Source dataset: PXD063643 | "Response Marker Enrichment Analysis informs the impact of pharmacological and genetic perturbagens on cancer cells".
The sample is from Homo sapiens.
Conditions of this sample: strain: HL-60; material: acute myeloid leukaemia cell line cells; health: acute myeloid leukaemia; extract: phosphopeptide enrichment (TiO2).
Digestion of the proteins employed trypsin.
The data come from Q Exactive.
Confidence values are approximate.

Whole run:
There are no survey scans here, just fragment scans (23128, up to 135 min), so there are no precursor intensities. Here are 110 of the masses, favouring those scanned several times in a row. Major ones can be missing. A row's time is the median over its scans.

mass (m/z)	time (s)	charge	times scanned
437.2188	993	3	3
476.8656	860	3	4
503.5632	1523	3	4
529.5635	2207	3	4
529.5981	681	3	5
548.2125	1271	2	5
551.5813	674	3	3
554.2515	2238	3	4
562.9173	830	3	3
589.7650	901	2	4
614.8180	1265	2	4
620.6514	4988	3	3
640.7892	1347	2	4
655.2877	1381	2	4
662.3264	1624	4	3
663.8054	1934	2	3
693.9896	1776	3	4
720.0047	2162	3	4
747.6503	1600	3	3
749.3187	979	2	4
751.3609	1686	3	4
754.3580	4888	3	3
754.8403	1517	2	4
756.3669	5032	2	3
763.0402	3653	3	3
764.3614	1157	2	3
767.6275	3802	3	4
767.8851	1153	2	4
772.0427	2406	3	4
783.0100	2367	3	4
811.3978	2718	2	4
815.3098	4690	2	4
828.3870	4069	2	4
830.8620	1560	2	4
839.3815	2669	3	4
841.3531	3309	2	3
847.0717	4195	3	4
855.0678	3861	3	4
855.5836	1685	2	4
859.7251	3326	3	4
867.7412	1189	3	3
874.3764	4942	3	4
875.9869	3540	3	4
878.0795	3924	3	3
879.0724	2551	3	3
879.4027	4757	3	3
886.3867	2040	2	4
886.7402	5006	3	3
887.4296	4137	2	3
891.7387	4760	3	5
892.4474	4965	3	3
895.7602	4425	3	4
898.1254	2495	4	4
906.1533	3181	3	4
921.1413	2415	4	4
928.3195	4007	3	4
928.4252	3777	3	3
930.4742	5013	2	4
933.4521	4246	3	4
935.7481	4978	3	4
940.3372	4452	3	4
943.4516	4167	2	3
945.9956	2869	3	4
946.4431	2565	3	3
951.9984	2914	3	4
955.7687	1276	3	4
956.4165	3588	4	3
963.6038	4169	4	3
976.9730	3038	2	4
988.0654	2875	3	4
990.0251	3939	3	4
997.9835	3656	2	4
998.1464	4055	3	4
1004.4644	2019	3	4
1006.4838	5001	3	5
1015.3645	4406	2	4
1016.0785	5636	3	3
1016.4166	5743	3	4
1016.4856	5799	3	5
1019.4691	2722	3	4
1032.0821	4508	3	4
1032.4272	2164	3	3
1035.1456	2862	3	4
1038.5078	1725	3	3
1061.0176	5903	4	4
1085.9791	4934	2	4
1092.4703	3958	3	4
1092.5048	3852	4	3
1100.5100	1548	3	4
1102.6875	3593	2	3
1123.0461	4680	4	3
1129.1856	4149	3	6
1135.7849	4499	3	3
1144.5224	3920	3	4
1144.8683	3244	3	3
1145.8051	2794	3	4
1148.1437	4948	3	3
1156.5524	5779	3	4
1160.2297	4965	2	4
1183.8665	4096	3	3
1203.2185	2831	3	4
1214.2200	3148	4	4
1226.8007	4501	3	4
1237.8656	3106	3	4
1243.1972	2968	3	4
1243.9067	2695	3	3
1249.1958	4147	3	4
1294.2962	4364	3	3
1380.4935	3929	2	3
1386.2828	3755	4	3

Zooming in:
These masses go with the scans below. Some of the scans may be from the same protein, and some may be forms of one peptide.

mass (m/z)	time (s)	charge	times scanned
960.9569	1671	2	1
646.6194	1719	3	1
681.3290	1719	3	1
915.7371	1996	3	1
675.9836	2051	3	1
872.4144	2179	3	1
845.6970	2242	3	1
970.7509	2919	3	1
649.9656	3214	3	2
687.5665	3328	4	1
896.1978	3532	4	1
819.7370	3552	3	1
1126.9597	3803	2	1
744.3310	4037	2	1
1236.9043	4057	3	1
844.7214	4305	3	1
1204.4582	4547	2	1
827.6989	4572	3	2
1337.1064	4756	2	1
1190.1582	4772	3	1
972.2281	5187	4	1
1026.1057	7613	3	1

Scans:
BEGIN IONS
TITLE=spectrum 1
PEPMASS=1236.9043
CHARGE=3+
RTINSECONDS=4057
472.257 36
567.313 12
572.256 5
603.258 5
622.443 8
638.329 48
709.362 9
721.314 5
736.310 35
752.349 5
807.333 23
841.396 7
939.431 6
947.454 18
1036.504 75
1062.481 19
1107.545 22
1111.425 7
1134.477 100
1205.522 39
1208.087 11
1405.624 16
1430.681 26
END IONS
Suggested sequence: not identified

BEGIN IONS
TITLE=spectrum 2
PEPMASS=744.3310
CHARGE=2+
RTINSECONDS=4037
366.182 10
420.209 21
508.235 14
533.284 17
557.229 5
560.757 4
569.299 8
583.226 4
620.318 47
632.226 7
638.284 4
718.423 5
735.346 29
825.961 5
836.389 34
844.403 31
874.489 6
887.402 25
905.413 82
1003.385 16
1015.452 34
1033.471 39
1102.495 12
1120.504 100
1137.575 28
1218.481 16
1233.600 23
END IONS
Suggested sequence: RYSGSDSDSISEGK (prob. 90%)
From: Chromodomain-helicase-DNA-binding protein 1 (CHD1, O14646)
Fragment annotation:
  420.209 y4
  533.284 y5
  620.318 y6
  735.346 y7

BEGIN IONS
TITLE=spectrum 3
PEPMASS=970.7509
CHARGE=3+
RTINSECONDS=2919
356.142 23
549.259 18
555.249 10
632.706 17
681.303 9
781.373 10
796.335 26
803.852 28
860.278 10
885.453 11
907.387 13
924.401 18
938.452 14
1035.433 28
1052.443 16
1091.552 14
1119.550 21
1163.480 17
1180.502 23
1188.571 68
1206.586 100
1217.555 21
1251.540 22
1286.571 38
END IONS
Suggested sequence: SFGTRPLS[+79.9663]SGFSPEEAQQQDEEFEK (prob. 25%); alternatively SFGTRPLSS[+79.9663]GFSPEEAQQQDEEFEK (prob. 25%); alternatively S[+79.9663]FGTRPLSSGFSPEEAQQQDEEFEK (prob. 20%); alternatively SFGT[+79.9663]RPLSSGFSPEEAQQQDEEFEK (prob. 15%)
These differ only in where the modification sits.
From: 182 kDa tankyrase-1-binding protein (TNKS1BP1, Q9C0C2), if the peptide is right
Fragment annotation (top candidate):
  356.142 int PEE
  681.303 y5
  781.373 b15-H3PO4^2
  796.335 y6
  803.852 y13^2
  924.401 y7
  1035.433 y8-NH3
  1052.443 y8
  1119.550 b11-H3PO4
  1163.480 y9-NH3
  1180.502 y9
  1206.586 b12-H3PO4
  1217.555 b11
  1251.540 y10
  1286.571 b12-H2O

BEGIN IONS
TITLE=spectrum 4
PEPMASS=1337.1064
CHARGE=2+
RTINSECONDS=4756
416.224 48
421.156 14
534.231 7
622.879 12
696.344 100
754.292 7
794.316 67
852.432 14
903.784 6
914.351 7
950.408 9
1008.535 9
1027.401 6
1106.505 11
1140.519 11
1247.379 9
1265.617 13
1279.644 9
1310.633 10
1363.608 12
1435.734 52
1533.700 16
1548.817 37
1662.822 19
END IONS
Suggested sequence: SGFSDPYC[+57.0215]LLGIEQGVGVPGGS[+79.9663]PGSR (prob. 90%)
From: Protein unc-13 homolog D (UNC13D, Q70J99)
Fragment annotation:
  416.224 y4
  421.156 int PYC[+57.0215]
  696.344 y8-H3PO4
  754.292 b7
  794.316 y8
  852.432 y10-H3PO4
  914.351 b8
  950.408 y10
  1008.535 y12-H3PO4
  1027.401 b9
  1106.505 y12
  1140.519 b10
  1265.617 y14-H3PO4
  1310.633 b12
  1363.608 y14
  1435.734 y16-H3PO4
  1533.700 y16
  1548.817 y17-H3PO4

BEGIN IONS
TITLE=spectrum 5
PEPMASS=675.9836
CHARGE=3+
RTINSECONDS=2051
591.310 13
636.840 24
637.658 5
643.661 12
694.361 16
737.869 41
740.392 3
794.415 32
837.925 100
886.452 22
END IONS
Suggested sequence: SS[+79.9663]PSLSDSYSHLSGRPIR (prob. 70%); alternatively S[+79.9663]SPSLSDSYSHLSGRPIR (prob. 15%)
These differ only in where the modification sits.
From: GRB10-interacting GYF protein 1 (GIGYF1, O75420)
Fragment annotation (top candidate):
  636.840 y11^2
  737.869 y13^2
  794.415 y14^2
  837.925 y15^2
  886.452 y16^2

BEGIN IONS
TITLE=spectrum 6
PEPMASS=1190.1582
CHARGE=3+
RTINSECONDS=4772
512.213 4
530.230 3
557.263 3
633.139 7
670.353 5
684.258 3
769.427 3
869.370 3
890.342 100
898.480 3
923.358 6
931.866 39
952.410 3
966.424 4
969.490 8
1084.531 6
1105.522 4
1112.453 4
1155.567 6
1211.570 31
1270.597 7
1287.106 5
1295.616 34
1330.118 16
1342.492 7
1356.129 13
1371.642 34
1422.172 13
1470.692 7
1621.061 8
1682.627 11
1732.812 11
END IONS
Suggested sequence: ATSS[+79.9663]SNPSS[+79.9663]PAPDWYKDFVTDADAEVLEHSGK (prob. 25%); alternatively ATS[+79.9663]SSNPSS[+79.9663]PAPDWYKDFVTDADAEVLEHSGK (prob. 25%); alternatively ATSSS[+79.9663]NPSS[+79.9663]PAPDWYKDFVTDADAEVLEHSGK (prob. 20%); alternatively AT[+79.9663]SSSNPSS[+79.9663]PAPDWYKDFVTDADAEVLEHSGK (prob. 15%)
These differ only in where the modification sits.
From: Transcriptional regulator ATRX (ATRX, P46100), if the peptide is right
Fragment annotation (top candidate):
  530.230 b6-H3PO4
  557.263 y5
  670.353 y6
  769.427 y7
  898.480 y8
  969.490 y9
  1084.531 y10
  1105.522 y19^2
  1155.567 y11
  1211.570 y21^2
  1270.597 y12
  1287.106 y23-NH3^2
  1295.616 y23^2
  1330.118 y24-H3PO4^2
  1371.642 y13
  1422.172 y26-H3PO4^2
  1470.692 y14
  1732.812 y16

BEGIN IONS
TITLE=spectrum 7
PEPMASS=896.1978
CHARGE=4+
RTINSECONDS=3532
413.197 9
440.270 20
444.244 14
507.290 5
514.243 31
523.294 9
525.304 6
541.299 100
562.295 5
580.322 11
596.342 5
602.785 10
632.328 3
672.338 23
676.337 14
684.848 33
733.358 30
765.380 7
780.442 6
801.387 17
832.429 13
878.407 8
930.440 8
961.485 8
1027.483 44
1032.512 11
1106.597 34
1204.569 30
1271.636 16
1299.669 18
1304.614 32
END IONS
Suggested sequence: VSGEEELHTGPPAPQGPLSVPQGLPTQSLAS[+79.9663]PPAR (prob. 60%)
From: Serine/threonine-protein phosphatase 6 regulatory subunit 1 (PPP6R1, Q9UPN7), if the peptide is right
Fragment annotation:
  440.270 y4
  580.322 y6-H3PO4
  602.785 y11^2
  765.380 b15^2
  780.442 y8-H3PO4
  878.407 y8
  1106.597 y11-H3PO4
  1204.569 y11
  1299.669 y12-H2O
  1304.614 b13

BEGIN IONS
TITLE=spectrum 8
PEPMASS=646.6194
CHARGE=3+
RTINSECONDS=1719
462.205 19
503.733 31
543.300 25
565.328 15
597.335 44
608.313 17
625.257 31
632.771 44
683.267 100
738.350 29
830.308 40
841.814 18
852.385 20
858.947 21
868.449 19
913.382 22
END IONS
Suggested sequence: AAHTEDINAC[+57.0215]TLTTS[+79.9663]PR (prob. 50%); alternatively AAHTEDINAC[+57.0215]TLT[+79.9663]TSPR (prob. 15%); alternatively AAHTEDINAC[+57.0215]TLTT[+79.9663]SPR (prob. 15%); alternatively AAHTEDINAC[+57.0215]T[+79.9663]LTTSPR (prob. 5%)
These differ only in where the modification sits.
From: RAF proto-oncogene serine/threonine-protein kinase (RAF1, P04049)
Fragment annotation (top candidate):
  462.205 b9^2
  608.313 y11-H3PO4^2
  625.257 b6
  738.350 b7
  852.385 b8

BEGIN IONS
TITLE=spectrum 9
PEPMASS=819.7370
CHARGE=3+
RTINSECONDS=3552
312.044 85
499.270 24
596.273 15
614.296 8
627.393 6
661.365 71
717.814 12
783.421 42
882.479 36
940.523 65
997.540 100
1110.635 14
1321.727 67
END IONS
Suggested sequence: S[+79.9663]PSLDNPTPFPNLGPSENPLKR (prob. 65%); alternatively SPS[+79.9663]LDNPTPFPNLGPSENPLKR (prob. 20%)
These differ only in where the modification sits.
From: Interferon regulatory factor 3 (IRF3, Q14653)
Fragment annotation (top candidate):
  499.270 y9^2
  596.273 b6-H3PO4
  627.393 y5
  661.365 y12^2
  783.421 y14^2
  882.479 y16^2
  940.523 y8
  997.540 y9
  1110.635 y10
  1321.727 y12

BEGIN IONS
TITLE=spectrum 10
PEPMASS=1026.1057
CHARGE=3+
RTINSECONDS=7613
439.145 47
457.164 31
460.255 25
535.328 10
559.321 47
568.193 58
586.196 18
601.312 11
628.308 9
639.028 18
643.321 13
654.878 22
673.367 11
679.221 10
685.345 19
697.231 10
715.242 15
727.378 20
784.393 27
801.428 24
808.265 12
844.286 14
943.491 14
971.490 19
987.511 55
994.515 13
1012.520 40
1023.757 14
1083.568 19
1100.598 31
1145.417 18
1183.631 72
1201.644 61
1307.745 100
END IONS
Suggested sequence: ALFQVNQWLTWLETAEEEES[+79.9663]EEEAD (prob. 70%); alternatively ALFQVNQWLTWLET[+79.9663]AEEEESEEEAD (prob. 20%)
These differ only in where the modification sits.
From: Eukaryotic translation initiation factor 4 gamma 2 (EIF4G2, P78344)
Fragment annotation (top candidate):
  460.255 b4
  559.321 b5
  673.367 b6
  784.393 b7-NH3
  801.428 b7
  987.511 b8
  1083.568 b9-NH3
  1100.598 b9
  1183.631 b10-H2O
  1201.644 b10

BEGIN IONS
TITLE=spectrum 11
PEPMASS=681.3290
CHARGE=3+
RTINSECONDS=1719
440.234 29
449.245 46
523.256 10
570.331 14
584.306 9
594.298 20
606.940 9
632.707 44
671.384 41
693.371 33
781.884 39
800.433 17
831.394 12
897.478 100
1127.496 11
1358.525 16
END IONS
Suggested sequence: ASAGHVAVSS[+79.9663]PTPETGPLQR (prob. 65%); alternatively ASAGHVAVS[+79.9663]SPTPETGPLQR (prob. 20%); alternatively ASAGHVAVSSPT[+79.9663]PETGPLQR (prob. 5%)
These differ only in where the modification sits.
From: Condensin-2 complex subunit D3 (NCAPD3, P42695)
Fragment annotation (top candidate):
  440.234 y8-H2O^2
  449.245 y8^2
  523.256 b6
  570.331 y5
  594.298 b7
  671.384 y6
  693.371 b8
  800.433 y7
  897.478 y8
  1127.496 b12-H2O

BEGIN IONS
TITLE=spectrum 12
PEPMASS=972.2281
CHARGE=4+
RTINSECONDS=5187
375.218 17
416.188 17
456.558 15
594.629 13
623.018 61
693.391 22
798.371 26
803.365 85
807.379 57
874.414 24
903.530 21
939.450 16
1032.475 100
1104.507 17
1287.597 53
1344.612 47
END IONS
Suggested sequence: EGSAAPLPLY[+79.9663]TSPSLPNITLGLPATGPSAGTAGQQDAER (prob. 30%); alternatively EGSAAPLPLYTS[+79.9663]PSLPNITLGLPATGPSAGTAGQQDAER (prob. 15%); alternatively EGS[+79.9663]AAPLPLYTSPSLPNITLGLPATGPSAGTAGQQDAER (prob. 5%)
These differ only in where the modification sits.
From: Histone deacetylase 4 (HDAC4, P56524), if the peptide is right
Fragment annotation (top candidate):
  798.371 y17-H2O^2
  803.365 y7
  807.379 y17^2
  874.414 y8
  1032.475 y10
  1287.597 y13
  1344.612 y14

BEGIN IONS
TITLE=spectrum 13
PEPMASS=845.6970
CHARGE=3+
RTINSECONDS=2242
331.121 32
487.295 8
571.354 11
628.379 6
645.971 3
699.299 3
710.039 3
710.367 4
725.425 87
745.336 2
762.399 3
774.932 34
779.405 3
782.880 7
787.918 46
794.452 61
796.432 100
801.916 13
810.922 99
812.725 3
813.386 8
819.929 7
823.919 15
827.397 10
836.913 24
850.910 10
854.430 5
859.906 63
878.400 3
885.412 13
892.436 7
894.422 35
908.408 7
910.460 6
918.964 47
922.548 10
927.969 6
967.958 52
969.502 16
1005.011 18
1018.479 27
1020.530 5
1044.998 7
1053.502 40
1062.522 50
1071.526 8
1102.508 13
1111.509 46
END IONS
Suggested sequence: SQDATFS[+79.9663]PGSEQAEKS[+79.9663]PGPIVSR (prob. 95%)
From: Zinc finger C3HC-type protein 1 (ZC3HC1, Q86WB0)
Fragment annotation:
  331.121 b3
  571.354 y5
  628.379 y6
  725.425 y7
  762.399 y15-H3PO4^2
  782.880 y14^2
  794.452 y8-H3PO4
  810.922 y16-H3PO4^2
  850.910 y16-H2O^2
  859.906 y16^2
  892.436 y8
  894.422 y17-H3PO4^2
  922.548 y9-H3PO4
  967.958 y18-H3PO4^2
  1018.479 y19-H3PO4^2
  1020.530 y9
  1111.509 y21-H3PO4^2

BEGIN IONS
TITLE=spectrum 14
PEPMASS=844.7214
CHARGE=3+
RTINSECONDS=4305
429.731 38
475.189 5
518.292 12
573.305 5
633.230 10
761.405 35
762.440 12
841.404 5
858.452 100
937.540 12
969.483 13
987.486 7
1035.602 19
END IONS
Suggested sequence: LGSSDILNYS[+79.9663]GNLMEPPFQNQK (prob. 20%); alternatively LGSS[+79.9663]DILNYSGNLMEPPFQNQK (prob. 15%); alternatively LGSSDILNY[+79.9663]SGNLMEPPFQNQK (prob. 15%); alternatively LGS[+79.9663]SDILNYSGNLMEPPFQNQK (prob. 15%)
These differ only in where the modification sits.
From: Thioredoxin domain-containing protein 9 (TXNDC9, O14530), if the peptide is right
Fragment annotation (top candidate):
  429.731 y7^2
  761.405 y6
  841.404 y7-NH3
  858.452 y7
  969.483 y8-H2O
  987.486 y8

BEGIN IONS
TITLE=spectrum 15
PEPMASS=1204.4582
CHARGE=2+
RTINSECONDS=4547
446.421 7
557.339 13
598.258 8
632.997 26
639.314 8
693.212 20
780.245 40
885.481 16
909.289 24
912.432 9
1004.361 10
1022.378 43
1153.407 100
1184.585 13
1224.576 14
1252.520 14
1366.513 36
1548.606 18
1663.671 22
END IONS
Suggested sequence: GWS[+79.9663]TSENSLNVMLESHMDC[+57.0215]M (prob. 25%); alternatively GWSTS[+79.9663]ENSLNVMLESHMDC[+57.0215]M (prob. 25%); alternatively GWSTSENS[+79.9663]LNVMLESHMDC[+57.0215]M (prob. 20%); alternatively GWST[+79.9663]SENSLNVMLESHMDC[+57.0215]M (prob. 15%)
These differ only in where the modification sits.
From: Histone chaperone ASF1A (ASF1A, Q9Y294)
Fragment annotation (top candidate):
  693.212 y5
  780.245 y6
  909.289 y7
  1004.361 y8-H2O
  1022.378 y8
  1153.407 y9
  1366.513 y11
  1548.606 y13-H2O
  1663.671 y14-NH3

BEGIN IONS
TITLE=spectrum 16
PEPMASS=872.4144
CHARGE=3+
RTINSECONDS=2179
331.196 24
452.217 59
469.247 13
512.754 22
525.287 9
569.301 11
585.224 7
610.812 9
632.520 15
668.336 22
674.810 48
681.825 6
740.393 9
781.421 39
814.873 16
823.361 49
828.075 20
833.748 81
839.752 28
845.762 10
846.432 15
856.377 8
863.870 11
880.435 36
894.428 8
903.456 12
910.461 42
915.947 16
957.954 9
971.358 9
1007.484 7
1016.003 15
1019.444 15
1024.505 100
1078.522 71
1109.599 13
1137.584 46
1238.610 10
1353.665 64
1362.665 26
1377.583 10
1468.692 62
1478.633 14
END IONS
Suggested sequence: RPEPSTLENITDDKYATVSS[+79.9663]PSK (prob. 70%); alternatively RPEPSTLENITDDKYATVS[+79.9663]SPSK (prob. 25%)
These differ only in where the modification sits.
From: OTU domain-containing protein 4 (OTUD4, Q01804)
Fragment annotation (top candidate):
  331.196 y3
  512.754 b9^2
  525.287 y10-H3PO4^2
  569.301 b10^2
  585.224 y5
  610.812 b11-H2O^2
  668.336 b6
  781.421 b7
  839.752 p-H3PO4^3
  856.377 y8
  880.435 b15^2
  910.461 b8
  915.947 b16^2
  957.954 b17-NH3^2
  1007.484 b9-NH3
  1016.003 b18^2
  1019.444 y9
  1024.505 b9
  1109.599 a10
  1137.584 b10
  1353.665 b12
  1377.583 y12
  1468.692 b13
  1478.633 y13

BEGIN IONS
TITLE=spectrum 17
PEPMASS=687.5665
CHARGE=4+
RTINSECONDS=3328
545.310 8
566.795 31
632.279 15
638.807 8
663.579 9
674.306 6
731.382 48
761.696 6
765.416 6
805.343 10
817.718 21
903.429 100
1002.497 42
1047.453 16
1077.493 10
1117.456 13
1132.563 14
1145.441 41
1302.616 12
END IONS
Suggested sequence: AKS[+79.9663]VEDDAEGHLIYHVGDWLQER (prob. 55%)
From: Dual specificity protein kinase CLK2 (CLK2, P49760), if the peptide is right
Fragment annotation:
  731.382 y5
  903.429 y7
  1002.497 y8
  1302.616 y10

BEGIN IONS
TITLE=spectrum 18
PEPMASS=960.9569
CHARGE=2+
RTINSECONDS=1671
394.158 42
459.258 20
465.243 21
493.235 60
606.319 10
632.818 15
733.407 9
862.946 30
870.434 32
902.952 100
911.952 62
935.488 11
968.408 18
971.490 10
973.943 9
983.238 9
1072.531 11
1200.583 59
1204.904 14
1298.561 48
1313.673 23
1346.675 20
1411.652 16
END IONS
Suggested sequence: QPGQVIGATTPSTGS[+79.9663]PTNK (prob. 65%); alternatively QPGQVIGATTPS[+79.9663]TGSPTNK (prob. 15%); alternatively QPGQVIGATTPST[+79.9663]GSPTNK (prob. 10%)
These differ only in where the modification sits.
From: YEATS domain-containing protein 2 (YEATS2, Q9ULM3)
Fragment annotation (top candidate):
  459.258 y4
  493.235 b5-NH3
  606.319 b6-NH3
  733.407 b8-H2O
  870.434 y9-H3PO4
  911.952 p-H3PO4^2
  935.488 b10-H2O
  968.408 y9
  971.490 y10-H3PO4
  1072.531 y11-H3PO4
  1200.583 y13-H3PO4
  1298.561 y13
  1313.673 y14-H3PO4
  1411.652 y14

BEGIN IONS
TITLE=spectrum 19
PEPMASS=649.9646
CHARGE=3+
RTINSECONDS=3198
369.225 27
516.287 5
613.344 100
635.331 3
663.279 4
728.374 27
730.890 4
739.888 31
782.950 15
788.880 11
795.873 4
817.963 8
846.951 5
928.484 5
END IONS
Suggested sequence: LQPSSS[+79.9663]PENSLDPFPPR (prob. 60%); alternatively LQPSS[+79.9663]SPENSLDPFPPR (prob. 15%); alternatively LQPS[+79.9663]SSPENSLDPFPPR (prob. 15%)
These differ only in where the modification sits.
From: Ataxin-2-like protein (ATXN2L, Q8WWM7)
Fragment annotation (top candidate):
  369.225 y3
  516.287 y4
  613.344 y5
  728.374 y6
  928.484 y8

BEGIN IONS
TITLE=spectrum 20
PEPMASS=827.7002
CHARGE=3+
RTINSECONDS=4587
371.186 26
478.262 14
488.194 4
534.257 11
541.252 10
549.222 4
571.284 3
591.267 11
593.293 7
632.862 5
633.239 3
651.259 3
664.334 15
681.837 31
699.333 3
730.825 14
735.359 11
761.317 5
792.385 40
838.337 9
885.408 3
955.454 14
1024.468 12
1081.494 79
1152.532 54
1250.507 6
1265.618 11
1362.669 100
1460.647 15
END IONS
Suggested sequence: [+42.0106]-SLQYGAEETPLAGS[+79.9663]YGAADSFPK (prob. 99%)
From: Ras-related GTP-binding protein C (RRAGC, Q9HB90)
Fragment annotation:
  371.186 b3
  478.262 y4
  534.257 b4
  541.252 y11-H3PO4^2
  591.267 b5
  593.293 y5
  664.334 y6
  681.837 y14-H3PO4^2
  730.825 y14^2
  735.359 y7
  792.385 y8
  955.454 y9
  1024.468 y10-H3PO4
  1081.494 y11-H3PO4
  1152.532 y12-H3PO4
  1250.507 y12
  1265.618 y13-H3PO4
  1362.669 y14-H3PO4
  1460.647 y14

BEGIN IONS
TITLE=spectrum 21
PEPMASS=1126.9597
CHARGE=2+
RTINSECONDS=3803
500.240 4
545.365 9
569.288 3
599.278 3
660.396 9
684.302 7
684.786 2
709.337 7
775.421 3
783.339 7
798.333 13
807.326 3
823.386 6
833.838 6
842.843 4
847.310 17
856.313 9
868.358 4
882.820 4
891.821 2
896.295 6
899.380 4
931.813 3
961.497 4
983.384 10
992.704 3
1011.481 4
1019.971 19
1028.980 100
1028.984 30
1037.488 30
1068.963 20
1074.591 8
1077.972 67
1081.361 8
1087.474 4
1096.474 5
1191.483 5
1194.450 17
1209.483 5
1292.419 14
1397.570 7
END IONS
Suggested sequence: RGTGQS[+79.9663]DDS[+79.9663]DIWDDTALIK (prob. 75%); alternatively RGT[+79.9663]GQSDDS[+79.9663]DIWDDTALIK (prob. 25%)
These differ only in where the modification sits.
From: Survival motor neuron protein (SMN1, Q16637)
Fragment annotation (top candidate):
  545.365 y5
  569.288 b6-H3PO4
  660.396 y6
  684.302 b7-H3PO4
  775.421 y7
  856.313 b15-H3PO4^2
  891.821 b16-H3PO4^2
  896.295 b15-H2O^2
  931.813 b16-H2O^2
  961.497 y8
  1074.591 y9
  1077.972 p-H3PO4^2
  1081.361 b10-H3PO4
  1194.450 b11-H3PO4
  1292.419 b11

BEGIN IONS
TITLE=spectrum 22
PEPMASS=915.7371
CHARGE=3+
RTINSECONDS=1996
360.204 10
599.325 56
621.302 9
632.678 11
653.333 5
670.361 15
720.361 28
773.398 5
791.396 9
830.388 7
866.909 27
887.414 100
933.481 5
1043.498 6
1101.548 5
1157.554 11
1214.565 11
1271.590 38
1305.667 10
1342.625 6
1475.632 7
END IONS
Suggested sequence: SAAGS[+79.9663]PPAVAAAGSGNGAGGGGGVGC[+57.0215]APAAGAGR (prob. 60%); alternatively S[+79.9663]AAGSPPAVAAAGSGNGAGGGGGVGC[+57.0215]APAAGAGR (prob. 25%)
These differ only in where the modification sits.
From: Glucocorticoid-induced transcript 1 protein (GLCCI1, Q86VQ1)
Fragment annotation (top candidate):
  599.325 y7
  621.302 b8-H3PO4
  653.333 y8-NH3
  670.361 y8
  720.361 b9-H3PO4
  791.396 b10-H3PO4
  830.388 y9
  887.414 y10
  933.481 b12-H3PO4
  1043.498 y12
  1157.554 y14
  1214.565 y15
  1271.590 y16
  1342.625 y17

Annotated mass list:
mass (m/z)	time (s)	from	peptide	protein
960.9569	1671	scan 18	QPGQVIGATTPSTGS[+79.9663]PTNK (site uncertain)	YEATS2
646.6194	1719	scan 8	AAHTEDINAC[+57.0215]TLTTS[+79.9663]PR (site uncertain)	RAF1
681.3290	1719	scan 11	ASAGHVAVSS[+79.9663]PTPETGPLQR (site uncertain)	NCAPD3
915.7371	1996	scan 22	SAAGS[+79.9663]PPAVAAAGSGNGAGGGGGVGC[+57.0215]APAAGAGR (site uncertain)	GLCCI1
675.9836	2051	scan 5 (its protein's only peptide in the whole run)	SS[+79.9663]PSLSDSYSHLSGRPIR (site uncertain)	GIGYF1 (rests on one peptide)
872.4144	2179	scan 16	RPEPSTLENITDDKYATVSS[+79.9663]PSK (site uncertain)	OTUD4
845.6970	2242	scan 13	SQDATFS[+79.9663]PGSEQAEKS[+79.9663]PGPIVSR	ZC3HC1
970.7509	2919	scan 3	SFGTRPLS[+79.9663]SGFSPEEAQQQDEEFEK (only a guess)	TNKS1BP1, if the peptide is right
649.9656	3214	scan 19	LQPSSS[+79.9663]PENSLDPFPPR (site uncertain)	ATXN2L
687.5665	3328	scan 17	AKS[+79.9663]VEDDAEGHLIYHVGDWLQER (uncertain)	CLK2, if the peptide is right
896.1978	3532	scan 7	VSGEEELHTGPPAPQGPLSVPQGLPTQSLAS[+79.9663]PPAR (uncertain)	PPP6R1, if the peptide is right
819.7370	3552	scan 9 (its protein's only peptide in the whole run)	S[+79.9663]PSLDNPTPFPNLGPSENPLKR (site uncertain)	IRF3 (rests on one peptide)
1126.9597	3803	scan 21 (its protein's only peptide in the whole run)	RGTGQS[+79.9663]DDS[+79.9663]DIWDDTALIK (site uncertain)	SMN1 (rests on one peptide)
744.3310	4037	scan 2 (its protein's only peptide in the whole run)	RYSGSDSDSISEGK	CHD1 (rests on one peptide)
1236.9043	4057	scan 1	unknown	-
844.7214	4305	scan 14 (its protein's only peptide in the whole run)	LGSSDILNYS[+79.9663]GNLMEPPFQNQK (only a guess)	TXNDC9, if the peptide is right (rests on one peptide)
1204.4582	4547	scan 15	GWS[+79.9663]TSENSLNVMLESHMDC[+57.0215]M (site uncertain)	ASF1A
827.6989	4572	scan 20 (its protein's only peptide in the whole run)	[+42.0106]-SLQYGAEETPLAGS[+79.9663]YGAADSFPK	RRAGC (rests on one peptide)
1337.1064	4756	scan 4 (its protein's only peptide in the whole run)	SGFSDPYC[+57.0215]LLGIEQGVGVPGGS[+79.9663]PGSR	UNC13D (rests on one peptide)
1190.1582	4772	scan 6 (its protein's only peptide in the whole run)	ATSS[+79.9663]SNPSS[+79.9663]PAPDWYKDFVTDADAEVLEHSGK (only a guess)	ATRX, if the peptide is right (rests on one peptide)
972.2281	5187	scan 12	EGSAAPLPLY[+79.9663]TSPSLPNITLGLPATGPSAGTAGQQDAER (only a guess)	HDAC4, if the peptide is right
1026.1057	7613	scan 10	ALFQVNQWLTWLETAEEEES[+79.9663]EEEAD (site uncertain)	EIF4G2